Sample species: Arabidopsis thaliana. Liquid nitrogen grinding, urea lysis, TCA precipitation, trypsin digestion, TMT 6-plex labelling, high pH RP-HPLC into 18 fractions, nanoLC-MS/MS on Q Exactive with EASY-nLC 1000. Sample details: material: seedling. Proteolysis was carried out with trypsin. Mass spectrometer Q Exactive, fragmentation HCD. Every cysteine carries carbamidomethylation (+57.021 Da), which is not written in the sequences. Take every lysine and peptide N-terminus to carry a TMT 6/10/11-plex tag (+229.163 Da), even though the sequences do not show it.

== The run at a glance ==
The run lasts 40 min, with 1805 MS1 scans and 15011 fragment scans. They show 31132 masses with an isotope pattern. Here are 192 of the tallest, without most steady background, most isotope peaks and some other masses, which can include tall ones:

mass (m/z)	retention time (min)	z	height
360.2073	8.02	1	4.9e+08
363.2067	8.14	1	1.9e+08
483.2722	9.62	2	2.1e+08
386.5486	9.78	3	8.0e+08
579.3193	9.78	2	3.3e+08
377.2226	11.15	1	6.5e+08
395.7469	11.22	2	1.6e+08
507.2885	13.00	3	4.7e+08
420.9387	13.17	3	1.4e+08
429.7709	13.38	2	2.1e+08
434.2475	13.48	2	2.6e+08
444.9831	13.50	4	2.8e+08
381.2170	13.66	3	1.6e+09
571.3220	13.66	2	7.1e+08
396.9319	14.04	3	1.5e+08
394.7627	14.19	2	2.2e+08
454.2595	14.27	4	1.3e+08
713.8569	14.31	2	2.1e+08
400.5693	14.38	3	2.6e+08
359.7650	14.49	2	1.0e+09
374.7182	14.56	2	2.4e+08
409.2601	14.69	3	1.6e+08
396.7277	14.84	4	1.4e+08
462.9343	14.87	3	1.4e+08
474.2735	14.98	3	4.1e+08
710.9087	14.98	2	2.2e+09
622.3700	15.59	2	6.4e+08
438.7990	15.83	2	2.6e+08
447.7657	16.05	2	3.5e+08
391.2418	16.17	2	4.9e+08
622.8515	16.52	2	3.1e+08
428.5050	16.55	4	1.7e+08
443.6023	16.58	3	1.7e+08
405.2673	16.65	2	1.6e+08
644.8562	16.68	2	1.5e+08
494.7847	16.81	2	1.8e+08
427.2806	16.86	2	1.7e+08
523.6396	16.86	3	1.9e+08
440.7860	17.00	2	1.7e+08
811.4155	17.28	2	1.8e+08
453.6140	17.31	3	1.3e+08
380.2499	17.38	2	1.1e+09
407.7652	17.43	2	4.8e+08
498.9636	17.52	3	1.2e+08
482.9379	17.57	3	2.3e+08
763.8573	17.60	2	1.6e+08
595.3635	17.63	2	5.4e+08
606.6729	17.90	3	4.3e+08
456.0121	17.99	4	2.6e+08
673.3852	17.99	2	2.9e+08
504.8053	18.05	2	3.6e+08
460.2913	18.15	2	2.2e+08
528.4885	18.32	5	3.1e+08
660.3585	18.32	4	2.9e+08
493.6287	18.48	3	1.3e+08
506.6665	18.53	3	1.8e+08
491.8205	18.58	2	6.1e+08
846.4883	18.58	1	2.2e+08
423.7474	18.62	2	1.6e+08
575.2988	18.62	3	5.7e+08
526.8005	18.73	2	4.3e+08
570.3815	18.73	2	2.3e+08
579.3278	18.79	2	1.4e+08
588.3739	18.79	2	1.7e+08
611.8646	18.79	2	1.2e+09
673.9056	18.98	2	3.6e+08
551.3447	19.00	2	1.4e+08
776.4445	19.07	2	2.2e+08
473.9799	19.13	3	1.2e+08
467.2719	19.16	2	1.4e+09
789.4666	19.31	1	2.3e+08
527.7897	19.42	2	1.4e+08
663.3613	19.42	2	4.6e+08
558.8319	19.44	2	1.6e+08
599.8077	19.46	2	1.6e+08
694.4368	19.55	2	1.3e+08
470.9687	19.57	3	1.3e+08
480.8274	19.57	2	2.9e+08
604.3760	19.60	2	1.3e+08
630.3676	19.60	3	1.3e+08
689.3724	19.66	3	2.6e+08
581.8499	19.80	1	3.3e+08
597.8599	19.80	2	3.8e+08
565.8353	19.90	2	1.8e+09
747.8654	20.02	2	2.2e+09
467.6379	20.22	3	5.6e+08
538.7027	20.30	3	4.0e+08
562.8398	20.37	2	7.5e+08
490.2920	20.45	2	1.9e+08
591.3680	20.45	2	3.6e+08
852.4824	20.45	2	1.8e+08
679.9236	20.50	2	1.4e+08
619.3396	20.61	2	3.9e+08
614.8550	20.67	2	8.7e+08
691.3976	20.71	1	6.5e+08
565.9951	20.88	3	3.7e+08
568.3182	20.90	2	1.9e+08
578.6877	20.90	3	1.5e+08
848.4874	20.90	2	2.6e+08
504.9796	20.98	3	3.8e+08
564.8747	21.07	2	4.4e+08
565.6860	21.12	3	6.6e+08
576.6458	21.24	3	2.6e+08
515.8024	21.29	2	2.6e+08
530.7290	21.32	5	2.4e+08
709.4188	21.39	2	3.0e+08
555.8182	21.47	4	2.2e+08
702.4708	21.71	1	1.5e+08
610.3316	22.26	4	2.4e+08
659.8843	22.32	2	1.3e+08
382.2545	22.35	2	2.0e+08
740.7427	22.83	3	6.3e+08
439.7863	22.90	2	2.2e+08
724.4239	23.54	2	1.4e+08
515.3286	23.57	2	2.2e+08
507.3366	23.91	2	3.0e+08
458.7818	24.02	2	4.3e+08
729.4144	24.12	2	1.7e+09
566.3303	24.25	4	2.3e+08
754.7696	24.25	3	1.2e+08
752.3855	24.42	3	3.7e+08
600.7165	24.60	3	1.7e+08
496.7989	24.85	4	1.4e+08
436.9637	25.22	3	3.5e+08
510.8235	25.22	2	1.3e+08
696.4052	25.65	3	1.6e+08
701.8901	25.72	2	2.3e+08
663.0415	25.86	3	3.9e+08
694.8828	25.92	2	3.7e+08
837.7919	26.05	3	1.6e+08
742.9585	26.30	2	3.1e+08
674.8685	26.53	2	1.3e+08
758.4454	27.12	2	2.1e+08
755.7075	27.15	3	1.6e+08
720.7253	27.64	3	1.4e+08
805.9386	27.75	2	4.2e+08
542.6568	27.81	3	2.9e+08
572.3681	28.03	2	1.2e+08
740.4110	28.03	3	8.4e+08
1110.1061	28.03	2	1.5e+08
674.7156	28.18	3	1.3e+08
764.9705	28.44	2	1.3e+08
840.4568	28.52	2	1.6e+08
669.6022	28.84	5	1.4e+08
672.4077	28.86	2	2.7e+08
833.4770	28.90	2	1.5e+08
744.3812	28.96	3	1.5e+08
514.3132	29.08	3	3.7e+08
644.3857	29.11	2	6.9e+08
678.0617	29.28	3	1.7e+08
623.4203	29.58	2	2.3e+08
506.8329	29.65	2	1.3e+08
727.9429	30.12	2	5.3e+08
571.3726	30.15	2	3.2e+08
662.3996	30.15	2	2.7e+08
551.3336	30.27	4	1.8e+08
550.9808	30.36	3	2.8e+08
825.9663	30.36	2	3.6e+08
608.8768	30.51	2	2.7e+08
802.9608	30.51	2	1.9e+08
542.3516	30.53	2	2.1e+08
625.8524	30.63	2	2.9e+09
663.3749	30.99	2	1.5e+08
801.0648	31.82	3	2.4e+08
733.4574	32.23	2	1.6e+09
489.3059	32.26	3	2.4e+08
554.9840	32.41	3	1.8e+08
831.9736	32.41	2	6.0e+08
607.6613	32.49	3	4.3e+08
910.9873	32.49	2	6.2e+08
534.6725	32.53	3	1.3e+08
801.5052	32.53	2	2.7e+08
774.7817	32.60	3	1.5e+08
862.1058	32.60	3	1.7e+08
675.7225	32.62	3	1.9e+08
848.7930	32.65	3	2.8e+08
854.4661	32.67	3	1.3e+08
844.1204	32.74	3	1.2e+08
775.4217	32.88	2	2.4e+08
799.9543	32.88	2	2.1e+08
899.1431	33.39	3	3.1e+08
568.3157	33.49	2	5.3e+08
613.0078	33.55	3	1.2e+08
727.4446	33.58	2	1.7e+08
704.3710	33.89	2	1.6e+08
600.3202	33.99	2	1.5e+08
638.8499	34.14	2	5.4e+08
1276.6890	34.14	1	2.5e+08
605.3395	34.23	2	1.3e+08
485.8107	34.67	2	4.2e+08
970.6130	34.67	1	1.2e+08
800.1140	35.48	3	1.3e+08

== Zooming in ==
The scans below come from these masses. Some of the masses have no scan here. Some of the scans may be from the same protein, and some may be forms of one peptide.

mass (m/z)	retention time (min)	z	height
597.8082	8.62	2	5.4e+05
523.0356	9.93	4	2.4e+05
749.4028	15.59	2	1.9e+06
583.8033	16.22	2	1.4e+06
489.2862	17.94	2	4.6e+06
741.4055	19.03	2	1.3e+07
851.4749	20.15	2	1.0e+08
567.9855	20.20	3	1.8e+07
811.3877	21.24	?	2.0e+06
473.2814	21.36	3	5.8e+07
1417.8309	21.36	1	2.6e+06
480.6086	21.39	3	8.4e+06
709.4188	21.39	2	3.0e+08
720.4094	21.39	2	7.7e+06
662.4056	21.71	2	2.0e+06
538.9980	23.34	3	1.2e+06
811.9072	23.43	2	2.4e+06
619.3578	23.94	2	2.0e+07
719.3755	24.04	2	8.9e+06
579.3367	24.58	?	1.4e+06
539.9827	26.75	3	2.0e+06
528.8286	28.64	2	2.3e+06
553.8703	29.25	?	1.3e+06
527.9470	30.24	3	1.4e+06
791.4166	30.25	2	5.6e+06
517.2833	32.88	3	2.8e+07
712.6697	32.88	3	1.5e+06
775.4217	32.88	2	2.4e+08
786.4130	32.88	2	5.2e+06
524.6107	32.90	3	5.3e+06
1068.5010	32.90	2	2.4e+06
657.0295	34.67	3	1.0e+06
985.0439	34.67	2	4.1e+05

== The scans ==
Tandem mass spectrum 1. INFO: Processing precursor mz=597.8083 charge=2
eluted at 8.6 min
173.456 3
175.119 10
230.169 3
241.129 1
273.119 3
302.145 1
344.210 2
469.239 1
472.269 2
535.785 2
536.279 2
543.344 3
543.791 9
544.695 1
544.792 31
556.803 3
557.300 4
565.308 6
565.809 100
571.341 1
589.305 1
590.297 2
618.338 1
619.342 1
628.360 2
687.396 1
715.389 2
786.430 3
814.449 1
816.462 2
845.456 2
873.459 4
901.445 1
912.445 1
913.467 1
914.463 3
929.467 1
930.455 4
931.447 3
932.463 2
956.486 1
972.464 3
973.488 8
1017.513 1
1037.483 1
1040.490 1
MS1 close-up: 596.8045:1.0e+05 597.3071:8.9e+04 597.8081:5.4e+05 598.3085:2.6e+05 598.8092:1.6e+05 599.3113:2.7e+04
Putative peptide: GGQVGSASM[Oxidation]R
Confidence: 90%
Not ruled out: none close
Annotation: 175.119: y1; 230.169: whole tag; 344.210: b2; 472.269: b3; 543.344: a4; 565.809: precursor-CH4SO++; 571.341: b4; 628.360: b5; 687.396: a6; 715.389: b6; 786.430: b7; 873.459: b8

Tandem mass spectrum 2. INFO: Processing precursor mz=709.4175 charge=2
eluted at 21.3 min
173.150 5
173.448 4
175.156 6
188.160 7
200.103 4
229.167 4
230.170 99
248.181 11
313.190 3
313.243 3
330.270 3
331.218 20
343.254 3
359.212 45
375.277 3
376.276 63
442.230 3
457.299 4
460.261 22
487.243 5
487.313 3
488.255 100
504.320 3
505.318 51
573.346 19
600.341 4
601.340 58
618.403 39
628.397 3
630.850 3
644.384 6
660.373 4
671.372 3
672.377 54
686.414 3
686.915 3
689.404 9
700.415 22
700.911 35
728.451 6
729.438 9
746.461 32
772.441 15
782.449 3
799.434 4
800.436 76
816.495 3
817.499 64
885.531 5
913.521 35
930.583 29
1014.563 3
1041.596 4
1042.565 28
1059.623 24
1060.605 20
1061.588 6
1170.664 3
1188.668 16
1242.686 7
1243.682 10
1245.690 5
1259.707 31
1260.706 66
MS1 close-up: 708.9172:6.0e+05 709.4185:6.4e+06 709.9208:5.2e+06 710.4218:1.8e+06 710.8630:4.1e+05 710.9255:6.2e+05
Putative peptide: EEIAQIEK
Confidence: 99%
Not ruled out: none close
Annotation: 200.103: internal-AQ; 230.170: whole tag; 313.190: internal-IAQ; 331.218: a1; 359.212: b1; 376.276: y1; 442.230: internal-EIAQ; 460.261: a2; 487.313: y2-H2O; 488.255: b2; 505.318: y2; 573.346: a3; 601.340: b3; 618.403: y3; 644.384: a4; 672.377: b4; 700.415: precursor-H2O++; 700.911: precursor-NH3++; 728.451: y4-H2O; 729.438: y4-NH3; 746.461: y4; 772.441: a5; 800.436: b5; 817.499: y5; 913.521: b6; 930.583: y6; 1014.563: a7; 1042.565: b7; 1059.623: y7

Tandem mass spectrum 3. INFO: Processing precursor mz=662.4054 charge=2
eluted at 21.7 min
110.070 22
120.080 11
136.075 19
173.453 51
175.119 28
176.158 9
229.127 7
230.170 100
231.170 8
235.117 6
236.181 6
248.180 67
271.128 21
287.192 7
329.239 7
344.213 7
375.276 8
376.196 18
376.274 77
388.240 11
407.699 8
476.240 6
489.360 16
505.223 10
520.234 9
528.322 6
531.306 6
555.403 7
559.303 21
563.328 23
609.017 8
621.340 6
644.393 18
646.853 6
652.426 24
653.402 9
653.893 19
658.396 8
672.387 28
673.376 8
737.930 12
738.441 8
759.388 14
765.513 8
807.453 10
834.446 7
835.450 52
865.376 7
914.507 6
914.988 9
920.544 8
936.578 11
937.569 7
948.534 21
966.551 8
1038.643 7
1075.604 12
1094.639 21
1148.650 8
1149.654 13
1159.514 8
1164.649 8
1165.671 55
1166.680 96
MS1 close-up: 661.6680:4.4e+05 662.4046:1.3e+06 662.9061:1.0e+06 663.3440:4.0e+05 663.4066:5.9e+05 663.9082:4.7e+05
Putative peptide: GTGNLYIK
Confidence: 99%
Not ruled out: none close
Annotation: 136.075: imm Y; 230.170: whole tag; 287.192: b1; 376.274: y1; 388.240: b2; 489.360: y2; 531.306: a4; 559.303: b4; 644.393: a5; 652.426: y3; 653.402: precursor-H2O++; 653.893: precursor-NH3++; 672.387: b5; 765.513: y4; 807.453: a6; 835.450: b6; 920.544: a7; 936.578: y6; 948.534: b7

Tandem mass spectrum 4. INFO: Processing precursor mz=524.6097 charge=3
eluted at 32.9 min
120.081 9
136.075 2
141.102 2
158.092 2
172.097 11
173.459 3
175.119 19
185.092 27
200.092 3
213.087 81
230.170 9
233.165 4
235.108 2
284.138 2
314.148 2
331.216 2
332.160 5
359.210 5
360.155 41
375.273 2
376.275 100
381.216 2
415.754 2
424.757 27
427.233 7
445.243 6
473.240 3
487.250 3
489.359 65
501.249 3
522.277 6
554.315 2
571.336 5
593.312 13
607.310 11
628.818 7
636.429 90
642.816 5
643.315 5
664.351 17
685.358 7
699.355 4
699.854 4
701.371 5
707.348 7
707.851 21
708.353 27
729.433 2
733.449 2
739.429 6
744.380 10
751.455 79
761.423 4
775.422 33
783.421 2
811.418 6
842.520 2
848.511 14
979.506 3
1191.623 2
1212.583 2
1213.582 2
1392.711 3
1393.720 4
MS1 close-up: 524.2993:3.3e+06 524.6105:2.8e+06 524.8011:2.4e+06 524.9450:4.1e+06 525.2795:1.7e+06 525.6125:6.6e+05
Putative peptide: unassigned

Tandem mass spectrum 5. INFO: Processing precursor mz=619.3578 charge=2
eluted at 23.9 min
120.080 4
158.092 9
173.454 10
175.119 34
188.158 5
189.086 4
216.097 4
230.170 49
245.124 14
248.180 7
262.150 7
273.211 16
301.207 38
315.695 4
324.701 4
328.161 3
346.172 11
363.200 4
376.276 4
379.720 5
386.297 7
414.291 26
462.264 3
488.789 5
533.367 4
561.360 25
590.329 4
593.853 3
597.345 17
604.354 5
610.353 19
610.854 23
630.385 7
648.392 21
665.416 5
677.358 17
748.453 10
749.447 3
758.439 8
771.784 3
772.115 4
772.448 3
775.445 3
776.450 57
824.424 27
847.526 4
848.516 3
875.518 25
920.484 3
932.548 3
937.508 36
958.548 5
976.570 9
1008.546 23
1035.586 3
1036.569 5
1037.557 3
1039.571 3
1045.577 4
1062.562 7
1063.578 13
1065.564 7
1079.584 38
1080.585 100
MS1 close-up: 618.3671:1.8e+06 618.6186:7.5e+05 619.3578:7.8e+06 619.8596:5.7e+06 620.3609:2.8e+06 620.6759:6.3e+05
Putative peptide: ALFSQVTSR
Confidence: 99%
Not ruled out: none close
Annotation: 120.080: imm F; 158.092: y1-NH3; 175.119: y1; 189.086: internal-TS; 216.097: internal-SQ; 230.170: whole tag; 245.124: y2-NH3; 262.150: y2; 273.211: a1; 301.207: b1; 346.172: y3-NH3; 363.200: y3; 386.297: a2; 414.291: b2; 462.264: y4; 533.367: a3; 561.360: b3; 590.329: y5; 610.353: precursor-H2O++; 610.854: precursor-H2O++ isotope; 630.385: b4-H2O; 648.392: b4; 677.358: y6; 748.453: a5; 758.439: b5-H2O; 776.450: b5; 824.424: y7; 847.526: a6; 875.518: b6; 920.484: y8-NH3; 937.508: y8; 958.548: b7-H2O; 976.570: b7; 1045.577: b8-H2O

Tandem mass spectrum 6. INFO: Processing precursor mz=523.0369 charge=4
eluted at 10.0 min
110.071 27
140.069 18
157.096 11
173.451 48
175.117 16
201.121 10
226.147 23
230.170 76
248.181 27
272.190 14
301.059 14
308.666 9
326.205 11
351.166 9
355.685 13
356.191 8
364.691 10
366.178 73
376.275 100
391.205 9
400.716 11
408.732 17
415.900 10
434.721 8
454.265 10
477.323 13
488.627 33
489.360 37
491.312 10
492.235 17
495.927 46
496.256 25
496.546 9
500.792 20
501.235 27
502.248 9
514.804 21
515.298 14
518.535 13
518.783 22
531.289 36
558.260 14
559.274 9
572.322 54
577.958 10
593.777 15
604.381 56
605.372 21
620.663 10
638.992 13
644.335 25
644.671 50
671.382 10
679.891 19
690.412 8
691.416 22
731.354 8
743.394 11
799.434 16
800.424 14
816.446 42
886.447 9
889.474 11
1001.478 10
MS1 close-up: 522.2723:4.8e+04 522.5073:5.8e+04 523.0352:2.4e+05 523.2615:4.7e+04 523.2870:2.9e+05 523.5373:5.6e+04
Putative peptide: DRDDQGKPDNNK
Confidence: 40%
Not ruled out: another sequence or form 60%
Annotation: 230.170: whole tag; 308.666: b3++; 366.178: b4++; 376.275: y1; 408.732: y5++; 495.927: b9+++; 518.535: precursor-H2O++++; 518.783: precursor-NH3++++; 671.382: y8-NH3++; 679.891: y8++; 731.354: b4; 743.394: b9++; 800.424: b10++; 816.446: y5

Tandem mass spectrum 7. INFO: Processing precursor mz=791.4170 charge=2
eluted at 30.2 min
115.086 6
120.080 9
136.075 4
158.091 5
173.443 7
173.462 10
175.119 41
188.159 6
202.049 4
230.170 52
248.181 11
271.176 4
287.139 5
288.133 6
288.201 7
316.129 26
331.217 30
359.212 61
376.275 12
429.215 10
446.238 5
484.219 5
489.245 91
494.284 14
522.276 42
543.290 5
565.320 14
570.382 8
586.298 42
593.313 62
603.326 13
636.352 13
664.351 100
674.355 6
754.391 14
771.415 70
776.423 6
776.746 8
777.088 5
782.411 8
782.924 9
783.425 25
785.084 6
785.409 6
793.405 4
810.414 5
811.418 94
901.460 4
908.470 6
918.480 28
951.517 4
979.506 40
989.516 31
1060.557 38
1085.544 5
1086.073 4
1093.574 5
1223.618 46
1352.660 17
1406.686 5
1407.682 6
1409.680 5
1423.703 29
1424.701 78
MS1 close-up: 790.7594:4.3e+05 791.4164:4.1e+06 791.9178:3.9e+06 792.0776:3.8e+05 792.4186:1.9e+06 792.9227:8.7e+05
Putative peptide: EYAAFPAPW[Dioxidation]LR
Confidence: 90%
Not ruled out: none close
Annotation: 120.080: imm F; 136.075: imm Y; 158.091: y1-NH3; 175.119: y1; 230.170: whole tag; 271.176: y2-NH3; 288.133: internal-PW[Dioxidation]-CO; 288.201: y2; 316.129: internal-PW[Dioxidation]; 331.217: a1; 359.212: b1; 429.215: internal-PW[Dioxidation]L; 484.219: internal-PAPW[Dioxidation]; 489.245: y3-NH3; 494.284: a2; 522.276: b2; 565.320: a3; 586.298: y4-NH3; 593.313: b3; 603.326: y4; 636.352: a4; 664.351: b4; 674.355: y5; 754.391: y6-NH3; 771.415: y6; 782.411: precursor-H2O++; 783.425: a5; 793.405: b5-H2O; 811.418: b5; 901.460: y7-NH3; 908.470: b6; 918.480: y7; 951.517: a7; 979.506: b7; 989.516: y8; 1060.557: y9; 1223.618: y10

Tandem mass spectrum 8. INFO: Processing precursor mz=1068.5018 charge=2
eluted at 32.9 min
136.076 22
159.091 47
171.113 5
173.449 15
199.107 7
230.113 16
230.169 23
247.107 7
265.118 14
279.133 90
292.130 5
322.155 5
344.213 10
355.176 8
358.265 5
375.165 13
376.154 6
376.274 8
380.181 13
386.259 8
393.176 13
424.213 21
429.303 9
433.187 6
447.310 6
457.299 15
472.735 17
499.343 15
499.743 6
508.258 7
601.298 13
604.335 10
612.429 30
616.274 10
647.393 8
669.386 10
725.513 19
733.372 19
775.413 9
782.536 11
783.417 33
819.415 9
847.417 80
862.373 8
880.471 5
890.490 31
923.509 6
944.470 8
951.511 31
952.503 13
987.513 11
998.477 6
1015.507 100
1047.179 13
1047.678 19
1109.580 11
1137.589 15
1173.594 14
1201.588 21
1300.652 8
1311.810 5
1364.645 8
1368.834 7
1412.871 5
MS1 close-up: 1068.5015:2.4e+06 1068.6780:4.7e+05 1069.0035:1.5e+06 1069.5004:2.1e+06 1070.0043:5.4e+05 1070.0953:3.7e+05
Putative peptide: NIM[Oxidation]ENPAWYTQYTPY
Confidence: 99%
Not ruled out: none close
Annotation: 136.076: imm Y; 159.091: imm W; 171.113: internal-TP-CO; 199.107: internal-TP; 230.113: internal-TQ; 230.169: whole tag; 247.107: internal-YT-H2O; 265.118: internal-YT; 279.133: y2; 292.130: internal-QY; 344.213: b1; 355.176: internal-PAW; 375.165: internal-YTQ-H2O; 380.181: y3; 393.176: internal-YTQ; 429.303: a2; 457.299: b2; 604.335: b3; 733.372: b4; 783.417: b5-CH4SO; 847.417: b5; 880.471: b6-CH4SO; 944.470: b6; 951.511: b7-CH4SO; 987.513: a7; 998.477: b7-NH3; 1015.507: b7; 1137.589: b8-CH4SO; 1173.594: a8; 1201.588: b8; 1300.652: b9-CH4SO; 1364.645: b9

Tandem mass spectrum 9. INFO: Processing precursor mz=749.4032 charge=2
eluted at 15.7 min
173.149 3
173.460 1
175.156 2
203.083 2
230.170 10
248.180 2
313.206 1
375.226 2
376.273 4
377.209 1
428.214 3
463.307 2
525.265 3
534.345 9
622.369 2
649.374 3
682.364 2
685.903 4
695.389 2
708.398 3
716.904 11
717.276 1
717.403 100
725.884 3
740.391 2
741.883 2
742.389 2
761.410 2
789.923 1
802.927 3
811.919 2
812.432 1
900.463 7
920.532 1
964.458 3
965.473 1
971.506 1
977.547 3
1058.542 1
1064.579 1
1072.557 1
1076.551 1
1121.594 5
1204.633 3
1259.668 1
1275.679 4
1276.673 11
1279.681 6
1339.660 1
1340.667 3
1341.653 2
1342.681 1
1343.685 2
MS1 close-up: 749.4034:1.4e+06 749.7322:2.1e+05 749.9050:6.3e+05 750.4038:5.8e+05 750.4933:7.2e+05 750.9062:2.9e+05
Putative peptide: M[Oxidation]GSGGLTDASK
Confidence: 90%
Not ruled out: none close
Annotation: 230.170: whole tag; 376.273: y1; 377.209: b1; 463.307: y2; 534.345: y3; 649.374: y4; 717.403: precursor-CH4SO++; 740.391: precursor-H2O++; 900.463: b8-CH4SO; 920.532: y7; 964.458: b8; 971.506: b9-CH4SO; 977.547: y8; 1064.579: y9; 1121.594: y10

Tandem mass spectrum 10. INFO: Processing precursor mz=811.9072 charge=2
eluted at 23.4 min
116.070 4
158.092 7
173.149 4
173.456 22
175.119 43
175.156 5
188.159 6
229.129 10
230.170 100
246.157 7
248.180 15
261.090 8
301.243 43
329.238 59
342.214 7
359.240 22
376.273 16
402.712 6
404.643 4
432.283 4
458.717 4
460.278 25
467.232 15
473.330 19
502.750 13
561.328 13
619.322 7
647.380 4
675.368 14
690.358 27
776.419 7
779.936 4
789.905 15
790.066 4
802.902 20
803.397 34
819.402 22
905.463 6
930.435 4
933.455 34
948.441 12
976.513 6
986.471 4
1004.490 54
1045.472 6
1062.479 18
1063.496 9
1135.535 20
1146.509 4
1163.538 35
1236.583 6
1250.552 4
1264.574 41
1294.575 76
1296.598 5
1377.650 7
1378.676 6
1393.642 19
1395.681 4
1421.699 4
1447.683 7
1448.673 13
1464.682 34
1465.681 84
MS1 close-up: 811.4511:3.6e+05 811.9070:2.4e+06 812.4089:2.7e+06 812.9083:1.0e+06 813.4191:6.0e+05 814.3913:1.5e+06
Putative peptide: VMTNEEAMEIAR
Confidence: 99%
Not ruled out: none close
Annotation: 158.092: y1-NH3; 175.119: y1; 229.129: y2-NH3; 230.170: whole tag; 246.157: y2; 261.090: internal-ME; 301.243: a1; 329.238: b1; 342.214: y3-NH3; 359.240: y3; 432.283: a2; 460.278: b2; 561.328: b3; 619.322: y5; 675.368: b4; 690.358: y6; 802.902: precursor-H2O++; 803.397: precursor-NH3++; 819.402: y7; 905.463: a6; 930.435: y8-H2O; 933.455: b6; 948.441: y8; 986.471: b7-H2O; 1004.490: b7; 1062.479: y9; 1135.535: b8; 1146.509: y10-NH3; 1163.538: y10; 1236.583: a9; 1264.574: b9; 1294.575: y11; 1377.650: b10

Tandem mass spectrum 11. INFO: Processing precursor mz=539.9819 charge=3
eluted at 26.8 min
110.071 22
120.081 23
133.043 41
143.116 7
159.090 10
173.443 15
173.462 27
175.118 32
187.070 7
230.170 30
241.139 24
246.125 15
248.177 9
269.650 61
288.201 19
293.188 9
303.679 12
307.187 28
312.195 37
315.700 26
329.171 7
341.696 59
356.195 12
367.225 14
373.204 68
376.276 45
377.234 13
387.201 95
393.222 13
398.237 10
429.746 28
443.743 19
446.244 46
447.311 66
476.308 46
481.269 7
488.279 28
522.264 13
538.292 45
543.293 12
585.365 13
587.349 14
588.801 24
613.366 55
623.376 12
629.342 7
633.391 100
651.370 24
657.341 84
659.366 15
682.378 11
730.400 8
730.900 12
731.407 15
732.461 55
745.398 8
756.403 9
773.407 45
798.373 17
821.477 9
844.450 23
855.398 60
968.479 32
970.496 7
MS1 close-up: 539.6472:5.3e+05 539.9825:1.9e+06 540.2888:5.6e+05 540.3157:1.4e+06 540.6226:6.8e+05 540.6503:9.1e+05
Putative peptide: FVHCIVWAK
Confidence: 99%
Not ruled out: none close
Annotation: 110.071: imm H; 120.081: imm F; 133.043: imm C(cam); 159.090: imm W; 230.170: whole tag; 307.187: b3++; 376.276: y1; 377.234: b1; 387.201: b4++; 443.743: b5++; 447.311: y2; 476.308: b2; 585.365: a3; 613.366: b3; 633.391: y3; 732.461: y4

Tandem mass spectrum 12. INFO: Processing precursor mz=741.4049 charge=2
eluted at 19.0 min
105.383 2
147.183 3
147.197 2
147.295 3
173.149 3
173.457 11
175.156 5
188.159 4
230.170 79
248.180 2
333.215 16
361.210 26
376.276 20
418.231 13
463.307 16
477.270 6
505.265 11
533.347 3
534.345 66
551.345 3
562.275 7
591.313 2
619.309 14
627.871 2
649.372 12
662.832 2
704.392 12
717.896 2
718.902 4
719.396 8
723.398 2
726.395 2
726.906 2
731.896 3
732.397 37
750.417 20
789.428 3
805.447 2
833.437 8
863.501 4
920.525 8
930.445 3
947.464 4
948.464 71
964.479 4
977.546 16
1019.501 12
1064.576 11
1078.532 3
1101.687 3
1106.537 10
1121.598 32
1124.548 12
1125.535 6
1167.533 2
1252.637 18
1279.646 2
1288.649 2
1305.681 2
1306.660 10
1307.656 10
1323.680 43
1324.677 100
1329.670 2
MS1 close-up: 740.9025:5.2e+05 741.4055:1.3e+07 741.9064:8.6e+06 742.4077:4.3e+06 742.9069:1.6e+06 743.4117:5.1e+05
Against scan 9, this peptide measures about 16.00 Da lighter. Shared peaks include scan 9's y1, y2, y3, y4, y7, y8, y9 and y10. Shifted by that mass: scan 9's b1 to 361.210, b8 to 948.464.
Putative peptide: MGSGGLTDASK
Confidence: 99%
Not ruled out: none close
Annotation: 230.170: whole tag; 333.215: a1; 361.210: b1; 376.276: y1; 418.231: b2; 463.307: y2; 477.270: a3; 505.265: b3; 534.345: y3; 591.313: a5; 619.309: b5; 649.372: y4; 704.392: a6; 732.397: b6; 750.417: y5; 805.447: a7; 833.437: b7; 863.501: y6; 920.525: y7; 948.464: b8; 977.546: y8; 1019.501: b9; 1064.576: y9; 1078.532: a10; 1106.537: b10; 1121.598: y10

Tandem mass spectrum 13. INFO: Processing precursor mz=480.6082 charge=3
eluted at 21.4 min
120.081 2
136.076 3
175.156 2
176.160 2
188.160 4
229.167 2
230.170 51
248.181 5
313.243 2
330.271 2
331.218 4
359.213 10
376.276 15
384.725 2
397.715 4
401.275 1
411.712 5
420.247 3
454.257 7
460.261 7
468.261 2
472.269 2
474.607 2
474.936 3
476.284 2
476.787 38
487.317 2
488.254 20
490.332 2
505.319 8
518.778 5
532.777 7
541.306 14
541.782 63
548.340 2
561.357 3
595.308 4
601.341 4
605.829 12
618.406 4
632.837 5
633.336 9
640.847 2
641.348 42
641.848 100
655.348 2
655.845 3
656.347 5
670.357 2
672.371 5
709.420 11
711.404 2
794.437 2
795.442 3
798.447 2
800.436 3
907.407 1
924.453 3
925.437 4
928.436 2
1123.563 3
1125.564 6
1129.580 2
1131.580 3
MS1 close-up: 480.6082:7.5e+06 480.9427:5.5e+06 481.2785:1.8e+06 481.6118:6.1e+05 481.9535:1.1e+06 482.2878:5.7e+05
Relative to scan 2, this peptide measures about 21.98 Da heavier. Shared peaks include that scan's b1, b2, b3, b4, b5 and y1.
Putative peptide: EEIAQIEK plus a sodium ion in place of a proton (+21.982 Da), site not determined
Confidence: 90%
Not ruled out: none close
Annotation: 230.170: whole tag; 331.218: a1; 359.213: b1; 376.276: y1; 384.725: y4++; 420.247: y5++; 460.261: a2; 474.607: precursor-H2O+++; 474.936: precursor-NH3+++; 476.787: y6++; 488.254: b2; 541.306: y7++; 601.341: b3; 672.371: b4; 800.436: b5

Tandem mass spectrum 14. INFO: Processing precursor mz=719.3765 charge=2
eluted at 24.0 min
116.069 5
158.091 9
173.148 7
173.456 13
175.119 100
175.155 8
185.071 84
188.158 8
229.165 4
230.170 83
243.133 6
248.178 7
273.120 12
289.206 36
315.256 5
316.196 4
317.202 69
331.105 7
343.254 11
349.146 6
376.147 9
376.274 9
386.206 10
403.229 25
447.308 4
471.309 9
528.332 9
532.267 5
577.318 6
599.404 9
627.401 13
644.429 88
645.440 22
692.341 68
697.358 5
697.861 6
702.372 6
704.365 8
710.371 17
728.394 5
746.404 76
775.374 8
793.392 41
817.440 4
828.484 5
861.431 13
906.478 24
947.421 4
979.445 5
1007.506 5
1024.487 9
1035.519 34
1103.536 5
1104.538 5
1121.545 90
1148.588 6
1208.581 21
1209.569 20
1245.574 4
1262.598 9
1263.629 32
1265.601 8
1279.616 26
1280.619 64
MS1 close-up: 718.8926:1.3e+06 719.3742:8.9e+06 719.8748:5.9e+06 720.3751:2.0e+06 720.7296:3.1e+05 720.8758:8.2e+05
Putative peptide: SPYDTLELDR
Confidence: 99%
Not ruled out: none close
Annotation: 158.091: y1-NH3; 175.119: y1; 230.170: whole tag; 243.133: internal-LE; 273.120: y2-NH3; 289.206: a1; 317.202: b1; 376.147: internal-PYD; 386.206: y3-NH3; 403.229: y3; 532.267: y4; 577.318: b3; 692.341: b4; 710.371: precursor-H2O++; 728.394: y6-H2O; 746.404: y6; 775.374: b5-H2O; 793.392: b5; 861.431: y7; 906.478: b6; 1024.487: y8; 1035.519: b7; 1103.536: y9-H2O; 1104.538: y9-H2O isotope; 1121.545: y9; 1263.629: b9

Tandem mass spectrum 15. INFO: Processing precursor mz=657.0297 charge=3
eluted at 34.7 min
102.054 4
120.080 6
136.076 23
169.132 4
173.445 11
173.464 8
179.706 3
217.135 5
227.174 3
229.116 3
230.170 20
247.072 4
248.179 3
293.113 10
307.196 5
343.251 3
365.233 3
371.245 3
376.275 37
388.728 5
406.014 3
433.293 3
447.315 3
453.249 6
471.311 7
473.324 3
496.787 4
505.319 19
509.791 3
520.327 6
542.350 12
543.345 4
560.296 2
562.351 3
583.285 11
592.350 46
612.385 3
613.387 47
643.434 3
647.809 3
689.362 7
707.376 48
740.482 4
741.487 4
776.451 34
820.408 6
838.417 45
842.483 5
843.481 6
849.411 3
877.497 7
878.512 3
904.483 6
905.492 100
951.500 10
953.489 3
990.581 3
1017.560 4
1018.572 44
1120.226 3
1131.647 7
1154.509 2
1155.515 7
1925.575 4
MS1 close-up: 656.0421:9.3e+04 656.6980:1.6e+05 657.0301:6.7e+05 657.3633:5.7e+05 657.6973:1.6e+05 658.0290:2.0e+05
Putative peptide: IQAAYELLMDSEK
Confidence: 99%
Not ruled out: none close
Annotation: 102.054: imm E; 136.076: imm Y; 227.174: internal-LL; 230.170: whole tag; 247.072: internal-MD; 293.113: internal-YE; 343.251: b1; 376.275: y1; 471.311: b2; 505.319: y2; 542.350: b3; 592.350: y3; 613.387: b4; 689.362: y4-H2O; 707.376: y4; 776.451: b5; 820.408: y5-H2O; 838.417: y5; 877.497: a6; 905.492: b6; 951.500: y6; 990.581: a7; 1018.572: b7

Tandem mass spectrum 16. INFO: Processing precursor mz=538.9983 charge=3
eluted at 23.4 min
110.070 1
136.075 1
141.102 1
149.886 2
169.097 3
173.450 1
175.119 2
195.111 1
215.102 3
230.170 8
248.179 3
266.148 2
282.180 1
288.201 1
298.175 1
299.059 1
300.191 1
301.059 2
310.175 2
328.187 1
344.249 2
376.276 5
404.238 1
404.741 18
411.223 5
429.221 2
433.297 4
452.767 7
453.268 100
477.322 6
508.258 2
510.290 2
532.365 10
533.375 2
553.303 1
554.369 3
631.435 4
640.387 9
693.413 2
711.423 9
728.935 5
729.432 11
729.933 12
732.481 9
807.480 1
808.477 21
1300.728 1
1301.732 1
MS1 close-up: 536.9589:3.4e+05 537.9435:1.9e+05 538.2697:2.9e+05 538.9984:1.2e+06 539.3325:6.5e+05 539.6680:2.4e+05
Putative peptide: YDLNFKK
Confidence: 80%
Not ruled out: another sequence or form 20%
Annotation: 136.075: imm Y; 230.170: whole tag; 376.276: y1; 508.258: b2; 554.369: y5++

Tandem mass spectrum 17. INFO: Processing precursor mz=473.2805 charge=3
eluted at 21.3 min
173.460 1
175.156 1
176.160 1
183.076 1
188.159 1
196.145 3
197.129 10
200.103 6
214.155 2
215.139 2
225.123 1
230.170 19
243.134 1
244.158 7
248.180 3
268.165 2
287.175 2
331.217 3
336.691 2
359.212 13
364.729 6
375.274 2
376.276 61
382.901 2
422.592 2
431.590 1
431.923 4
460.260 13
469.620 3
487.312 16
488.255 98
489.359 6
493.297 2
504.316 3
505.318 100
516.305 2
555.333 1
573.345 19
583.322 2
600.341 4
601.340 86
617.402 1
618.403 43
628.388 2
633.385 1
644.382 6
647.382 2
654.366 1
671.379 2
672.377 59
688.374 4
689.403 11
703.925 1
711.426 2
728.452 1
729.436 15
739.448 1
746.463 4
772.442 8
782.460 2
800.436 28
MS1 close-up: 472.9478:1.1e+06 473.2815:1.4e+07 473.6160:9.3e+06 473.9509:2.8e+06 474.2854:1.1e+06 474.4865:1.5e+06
The same neutral mass as scan 2, in a different charge state and at about the same time. Shared peaks include that scan's b2, b3, b4, b5, y1, y2, y3 and y4.
Putative peptide: EEIAQIEK
Confidence: 99%
Not ruled out: none close
Annotation: 200.103: internal-AQ; 215.139: internal-EI-CO; 225.123: internal-EI-H2O; 230.170: whole tag; 243.134: internal-EI; 244.158: y2-H2O++; 331.217: a1; 359.212: b1; 364.729: y4-H2O++; 376.276: y1; 460.260: a2; 487.312: y2-H2O; 488.255: b2; 505.318: y2; 573.345: a3; 601.340: b3; 618.403: y3; 644.382: a4; 654.366: b4-H2O; 672.377: b4; 728.452: y4-H2O; 729.436: y4-NH3; 746.463: y4; 772.442: a5; 800.436: b5

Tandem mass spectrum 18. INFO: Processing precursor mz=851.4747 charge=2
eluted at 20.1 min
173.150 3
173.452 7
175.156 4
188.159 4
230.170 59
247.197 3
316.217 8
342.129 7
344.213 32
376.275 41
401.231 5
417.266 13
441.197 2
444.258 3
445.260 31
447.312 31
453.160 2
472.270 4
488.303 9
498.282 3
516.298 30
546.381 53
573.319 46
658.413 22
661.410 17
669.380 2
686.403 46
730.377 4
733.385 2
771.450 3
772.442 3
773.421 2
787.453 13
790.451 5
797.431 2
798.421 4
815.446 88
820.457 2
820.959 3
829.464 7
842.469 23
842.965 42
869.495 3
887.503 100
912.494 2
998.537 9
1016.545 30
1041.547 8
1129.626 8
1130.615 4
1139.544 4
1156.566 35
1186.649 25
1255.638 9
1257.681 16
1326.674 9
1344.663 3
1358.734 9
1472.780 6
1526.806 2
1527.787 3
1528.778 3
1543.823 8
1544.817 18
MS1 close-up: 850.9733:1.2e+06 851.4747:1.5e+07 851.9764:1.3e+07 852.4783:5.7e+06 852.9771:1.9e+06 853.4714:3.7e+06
Putative peptide: NTAGIEPEDVAK
Confidence: 99%
Not ruled out: none close
Annotation: 230.170: whole tag; 316.217: a1; 342.129: internal-PED; 344.213: b1; 376.275: y1; 417.266: a2; 441.197: internal-PEDV; 444.258: y6++; 445.260: b2; 447.312: y2; 488.303: a3; 498.282: b3-H2O; 516.298: b3; 546.381: y3; 573.319: b4; 658.413: a5; 661.410: y4; 669.380: b5-NH3; 686.403: b5; 772.442: y5-H2O; 773.421: y5-NH3; 787.453: a6; 790.451: y5; 797.431: b6-H2O; 798.421: b6-NH3; 815.446: b6; 842.469: precursor-H2O++; 842.965: precursor-NH3++; 869.495: y6-H2O; 887.503: y6; 912.494: b7; 998.537: y7-H2O; 1016.545: y7; 1041.547: b8; 1129.626: y8; 1139.544: b9-NH3; 1156.566: b9; 1186.649: y9; 1255.638: b10; 1257.681: y10; 1326.674: b11; 1358.734: y11

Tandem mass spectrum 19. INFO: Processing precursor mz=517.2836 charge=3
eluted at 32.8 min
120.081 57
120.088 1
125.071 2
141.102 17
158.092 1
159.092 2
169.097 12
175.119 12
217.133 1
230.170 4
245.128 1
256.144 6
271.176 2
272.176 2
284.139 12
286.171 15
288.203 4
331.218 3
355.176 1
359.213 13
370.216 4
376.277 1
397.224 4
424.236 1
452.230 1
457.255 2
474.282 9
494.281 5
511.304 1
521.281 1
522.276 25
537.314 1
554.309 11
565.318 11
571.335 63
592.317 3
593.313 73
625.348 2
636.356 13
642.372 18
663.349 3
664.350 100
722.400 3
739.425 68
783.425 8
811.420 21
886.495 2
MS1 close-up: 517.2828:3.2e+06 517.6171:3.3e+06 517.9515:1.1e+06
Compared with scan 7, this peptide measures about 31.99 Da lighter. The peaks in common include that scan's b1, b2, b3, b4, b5, y1 and y2. Shifted by that mass: that scan's y4 to 571.335, y5 to 642.372, y6 to 739.425, y7 to 886.495.
Putative peptide: EYAAFPAPWLR
Confidence: 99%
Not ruled out: none close
Annotation: 120.081: imm F; 141.102: internal-PA-CO; 158.092: y1-NH3; 159.092: imm W; 169.097: internal-PA; 175.119: y1; 217.133: internal-FP-CO; 230.170: whole tag; 245.128: internal-FP; 256.144: internal-PW-CO; 271.176: y2-NH3; 284.139: internal-PW; 286.171: y4++; 288.203: y2; 331.218: a1; 355.176: internal-APW; 359.213: b1; 370.216: y6++; 397.224: internal-PWL; 452.230: internal-PAPW; 457.255: y3-NH3; 474.282: y3; 494.281: a2; 522.276: b2; 554.309: y4-NH3; 565.318: a3; 571.335: y4; 593.313: b3; 625.348: y5-NH3; 636.356: a4; 642.372: y5; 664.350: b4; 722.400: y6-NH3; 739.425: y6; 783.425: a5; 811.420: b5; 886.495: y7

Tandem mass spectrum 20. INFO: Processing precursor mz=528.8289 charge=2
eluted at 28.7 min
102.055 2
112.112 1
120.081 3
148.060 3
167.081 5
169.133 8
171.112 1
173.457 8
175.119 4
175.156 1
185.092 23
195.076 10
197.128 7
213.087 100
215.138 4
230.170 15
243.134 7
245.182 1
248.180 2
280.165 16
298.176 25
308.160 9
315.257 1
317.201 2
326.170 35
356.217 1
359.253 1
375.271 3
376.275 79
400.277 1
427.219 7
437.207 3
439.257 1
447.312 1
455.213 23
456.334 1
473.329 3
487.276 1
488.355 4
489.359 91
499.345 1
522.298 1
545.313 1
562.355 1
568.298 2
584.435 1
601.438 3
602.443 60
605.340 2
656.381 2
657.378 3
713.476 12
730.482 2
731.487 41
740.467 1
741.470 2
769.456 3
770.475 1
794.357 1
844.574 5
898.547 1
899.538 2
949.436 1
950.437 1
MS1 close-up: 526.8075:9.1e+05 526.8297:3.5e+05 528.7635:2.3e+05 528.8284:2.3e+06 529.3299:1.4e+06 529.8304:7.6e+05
Putative peptide: unidentified

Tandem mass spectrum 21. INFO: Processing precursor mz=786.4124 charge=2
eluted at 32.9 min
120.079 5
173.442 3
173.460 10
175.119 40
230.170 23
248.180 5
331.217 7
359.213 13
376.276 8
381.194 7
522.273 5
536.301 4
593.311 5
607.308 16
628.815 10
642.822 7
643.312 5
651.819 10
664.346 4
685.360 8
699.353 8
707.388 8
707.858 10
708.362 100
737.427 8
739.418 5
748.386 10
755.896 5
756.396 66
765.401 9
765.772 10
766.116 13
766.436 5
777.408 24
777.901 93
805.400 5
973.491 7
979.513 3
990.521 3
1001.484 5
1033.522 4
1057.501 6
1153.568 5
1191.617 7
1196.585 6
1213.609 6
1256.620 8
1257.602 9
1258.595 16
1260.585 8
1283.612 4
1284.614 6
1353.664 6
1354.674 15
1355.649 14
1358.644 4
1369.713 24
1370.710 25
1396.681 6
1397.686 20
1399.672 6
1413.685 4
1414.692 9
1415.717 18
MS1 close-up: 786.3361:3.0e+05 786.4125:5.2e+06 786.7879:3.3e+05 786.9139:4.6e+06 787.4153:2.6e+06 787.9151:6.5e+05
Putative peptide: none found

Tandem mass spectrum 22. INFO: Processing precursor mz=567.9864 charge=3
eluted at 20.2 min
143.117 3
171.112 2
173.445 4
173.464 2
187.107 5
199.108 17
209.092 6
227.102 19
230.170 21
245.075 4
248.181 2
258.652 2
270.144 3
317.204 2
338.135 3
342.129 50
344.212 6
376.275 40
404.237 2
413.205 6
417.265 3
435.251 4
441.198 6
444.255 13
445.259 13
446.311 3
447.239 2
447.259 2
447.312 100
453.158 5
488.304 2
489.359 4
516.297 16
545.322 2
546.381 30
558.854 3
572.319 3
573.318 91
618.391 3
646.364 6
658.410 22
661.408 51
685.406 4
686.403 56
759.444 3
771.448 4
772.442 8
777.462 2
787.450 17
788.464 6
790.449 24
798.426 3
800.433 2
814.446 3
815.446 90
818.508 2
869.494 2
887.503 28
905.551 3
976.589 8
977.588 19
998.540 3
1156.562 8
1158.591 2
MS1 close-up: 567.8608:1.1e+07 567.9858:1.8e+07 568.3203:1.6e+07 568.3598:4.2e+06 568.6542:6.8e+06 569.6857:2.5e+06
Same neutral mass as scan 18, in a different charge state and at about the same time. Shared peaks include scan 18's b9, y1, y2, y3, y4, y5, y6 and y6++.
Putative peptide: NTAGIEPEDVAK
Confidence: 99%
Not ruled out: none close
Annotation: 143.117: internal-GI-CO; 171.112: internal-GI; 199.108: internal-EP-CO; 209.092: internal-EP-H2O; 227.102: internal-EP; 230.170: whole tag; 245.075: internal-ED; 342.129: internal-PED; 344.212: b1; 376.275: y1; 417.265: a2; 435.251: y6-H2O++; 441.198: internal-PEDV; 444.255: y6++; 445.259: b2; 447.312: y2; 488.304: a3; 516.297: b3; 545.322: a4; 546.381: y3; 573.318: b4; 658.410: a5; 661.408: y4; 686.403: b5; 772.442: y5-H2O; 787.450: a6; 790.449: y5; 798.426: b6-NH3; 815.446: b6; 869.494: y6-H2O; 887.503: y6; 998.540: y7-H2O; 1156.562: b9

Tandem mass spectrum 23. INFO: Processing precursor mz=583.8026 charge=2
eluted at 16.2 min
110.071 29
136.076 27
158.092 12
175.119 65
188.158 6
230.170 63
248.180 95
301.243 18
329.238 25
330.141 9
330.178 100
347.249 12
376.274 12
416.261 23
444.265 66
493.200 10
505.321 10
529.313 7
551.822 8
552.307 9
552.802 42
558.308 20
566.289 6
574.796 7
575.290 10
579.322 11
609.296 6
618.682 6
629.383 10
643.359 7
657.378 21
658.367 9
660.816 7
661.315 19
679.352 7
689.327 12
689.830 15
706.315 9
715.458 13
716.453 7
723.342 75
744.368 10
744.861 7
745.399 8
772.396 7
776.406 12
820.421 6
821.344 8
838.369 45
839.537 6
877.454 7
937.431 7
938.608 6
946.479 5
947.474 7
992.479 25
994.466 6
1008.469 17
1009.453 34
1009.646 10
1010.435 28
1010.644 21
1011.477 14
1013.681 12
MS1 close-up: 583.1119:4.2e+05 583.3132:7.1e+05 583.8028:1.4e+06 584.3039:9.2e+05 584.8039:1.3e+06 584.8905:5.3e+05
Putative peptide: VDNVYGDR
Confidence: 99%
Not ruled out: none close
Annotation: 136.076: imm Y; 158.092: y1-NH3; 175.119: y1; 230.170: whole tag; 301.243: a1; 329.238: b1; 330.141: y3-NH3; 444.265: b2; 493.200: y4-NH3; 558.308: b3; 574.796: precursor-H2O++; 575.290: precursor-NH3++; 609.296: y5; 629.383: a4; 657.378: b4; 706.315: y6-NH3; 723.342: y6; 821.344: y7-NH3; 838.369: y7; 877.454: b6; 992.479: b7

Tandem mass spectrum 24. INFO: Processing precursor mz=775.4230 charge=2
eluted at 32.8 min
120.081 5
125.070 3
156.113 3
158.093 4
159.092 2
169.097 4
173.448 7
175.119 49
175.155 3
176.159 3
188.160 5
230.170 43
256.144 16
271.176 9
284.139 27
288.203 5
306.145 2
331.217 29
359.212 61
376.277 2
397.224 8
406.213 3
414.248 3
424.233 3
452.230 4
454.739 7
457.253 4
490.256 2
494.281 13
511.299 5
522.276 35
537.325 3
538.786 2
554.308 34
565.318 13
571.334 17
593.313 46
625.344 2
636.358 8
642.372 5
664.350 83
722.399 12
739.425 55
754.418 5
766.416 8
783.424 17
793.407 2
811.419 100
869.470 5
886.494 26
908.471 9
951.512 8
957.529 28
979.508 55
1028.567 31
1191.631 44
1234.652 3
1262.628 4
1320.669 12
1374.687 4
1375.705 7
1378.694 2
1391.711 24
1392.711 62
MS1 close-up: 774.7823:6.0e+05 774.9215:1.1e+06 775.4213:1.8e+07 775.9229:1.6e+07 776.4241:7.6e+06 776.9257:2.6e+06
The same neutral mass as scan 19, at another charge and at about the same time. Recurring here: that scan's b4, b5, y1, y2, y4, y5, y6 and y7.
Putative peptide: EYAAFPAPWLR
Confidence: 99%
Not ruled out: none close
Annotation: 120.081: imm F; 158.093: y1-NH3; 159.092: imm W; 169.097: internal-PA; 175.119: y1; 230.170: whole tag; 256.144: internal-PW-CO; 271.176: y2-NH3; 284.139: internal-PW; 288.203: y2; 306.145: internal-YAA; 331.217: a1; 359.212: b1; 397.224: internal-PWL; 452.230: internal-PAPW; 457.253: y3-NH3; 494.281: a2; 522.276: b2; 554.308: y4-NH3; 565.318: a3; 571.334: y4; 593.313: b3; 625.344: y5-NH3; 636.358: a4; 642.372: y5; 664.350: b4; 722.399: y6-NH3; 739.425: y6; 766.416: precursor-H2O++; 783.424: a5; 793.407: b5-H2O; 811.419: b5; 869.470: y7-NH3; 886.494: y7; 908.471: b6; 951.512: a7; 957.529: y8; 979.508: b7; 1028.567: y9; 1191.631: y10

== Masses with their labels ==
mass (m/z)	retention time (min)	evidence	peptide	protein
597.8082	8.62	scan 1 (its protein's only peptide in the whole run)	GGQVGSASM[Oxidation]R	DRP2B (rests on one peptide)
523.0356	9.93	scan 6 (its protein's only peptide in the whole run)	DRDDQGKPDNNK (only a guess)	CDKC-1 (or a close relative), if the peptide is right (rests on one peptide)
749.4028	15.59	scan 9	M[Oxidation]GSGGLTDASK	GLDP1 (or a close relative)
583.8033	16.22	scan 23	VDNVYGDR	GLDP1 (or a close relative)
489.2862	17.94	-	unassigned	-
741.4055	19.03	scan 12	MGSGGLTDASK	GLDP1 (or a close relative)
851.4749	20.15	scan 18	NTAGIEPEDVAK	GLDP1 (or a close relative)
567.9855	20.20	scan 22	NTAGIEPEDVAK	GLDP1 (or a close relative)
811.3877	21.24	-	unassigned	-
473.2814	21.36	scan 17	EEIAQIEK	GLDP1
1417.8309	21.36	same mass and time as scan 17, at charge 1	EEIAQIEK	GLDP1
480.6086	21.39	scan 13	EEIAQIEK + a sodium ion in place of a proton (+21.982 Da) (site open)	GLDP1
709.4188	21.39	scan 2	EEIAQIEK	GLDP1
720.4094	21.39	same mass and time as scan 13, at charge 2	EEIAQIEK and a sodium ion in place of a proton (+21.982 Da), position not fixed by the fragments	GLDP1
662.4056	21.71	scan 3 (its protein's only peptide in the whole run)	GTGNLYIK	Uncharacterized protein AT4g11790 (Q9T0E6) (rests on one peptide)
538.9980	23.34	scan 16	YDLNFKK (uncertain)	ENO1, if the peptide is right
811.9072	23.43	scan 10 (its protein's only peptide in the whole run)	VMTNEEAMEIAR	At1g22280 (rests on one peptide)
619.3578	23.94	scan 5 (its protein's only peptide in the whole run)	ALFSQVTSR	At5g02240 (rests on one peptide)
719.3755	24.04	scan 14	SPYDTLELDR	hypothetical protein (A0A7G2E9P9)
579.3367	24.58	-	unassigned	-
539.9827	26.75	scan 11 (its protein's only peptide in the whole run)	FVHCIVWAK	SAE2 (rests on one peptide)
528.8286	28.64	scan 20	unassigned	-
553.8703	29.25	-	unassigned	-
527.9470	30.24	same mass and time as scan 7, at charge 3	EYAAFPAPW[Dioxidation]LR	GLDP1 (or a close relative)
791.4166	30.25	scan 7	EYAAFPAPW[Dioxidation]LR	GLDP1 (or a close relative)
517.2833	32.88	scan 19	EYAAFPAPWLR	GLDP1 (or a close relative)
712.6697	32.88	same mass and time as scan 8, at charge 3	NIM[Oxidation]ENPAWYTQYTPY	GLDP1 (or a close relative)
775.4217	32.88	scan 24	EYAAFPAPWLR	GLDP1 (or a close relative)
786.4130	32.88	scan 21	unassigned	-
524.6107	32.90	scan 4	unassigned	-
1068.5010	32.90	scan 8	NIM[Oxidation]ENPAWYTQYTPY	GLDP1 (or a close relative)
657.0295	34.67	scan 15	IQAAYELLMDSEK	hypothetical protein (A0A7G2E9P9)
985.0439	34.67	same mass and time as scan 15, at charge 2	IQAAYELLMDSEK	hypothetical protein (A0A7G2E9P9)

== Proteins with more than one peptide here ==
- Scans 2, 7, 8, 9, 12, 13, 17, 18, 19, 22, 23 and 24: 6 peptides of Glycine dehydrogenase (decarboxylating) 1, mitochondrial (GLDP1, Q94B78). These scans cover residues 168-182, 844-854, 895-906, 951-958, 990-1000 and 1011-1018 of its 1037 residues. 5 of the peptides could also come from a close relative.
- Scans 14 and 15: 2 peptides of hypothetical protein (AT9943_LOCUS5784, A0A7G2E9P9). These scans cover residues 418-427 and 469-481 of its 613 residues.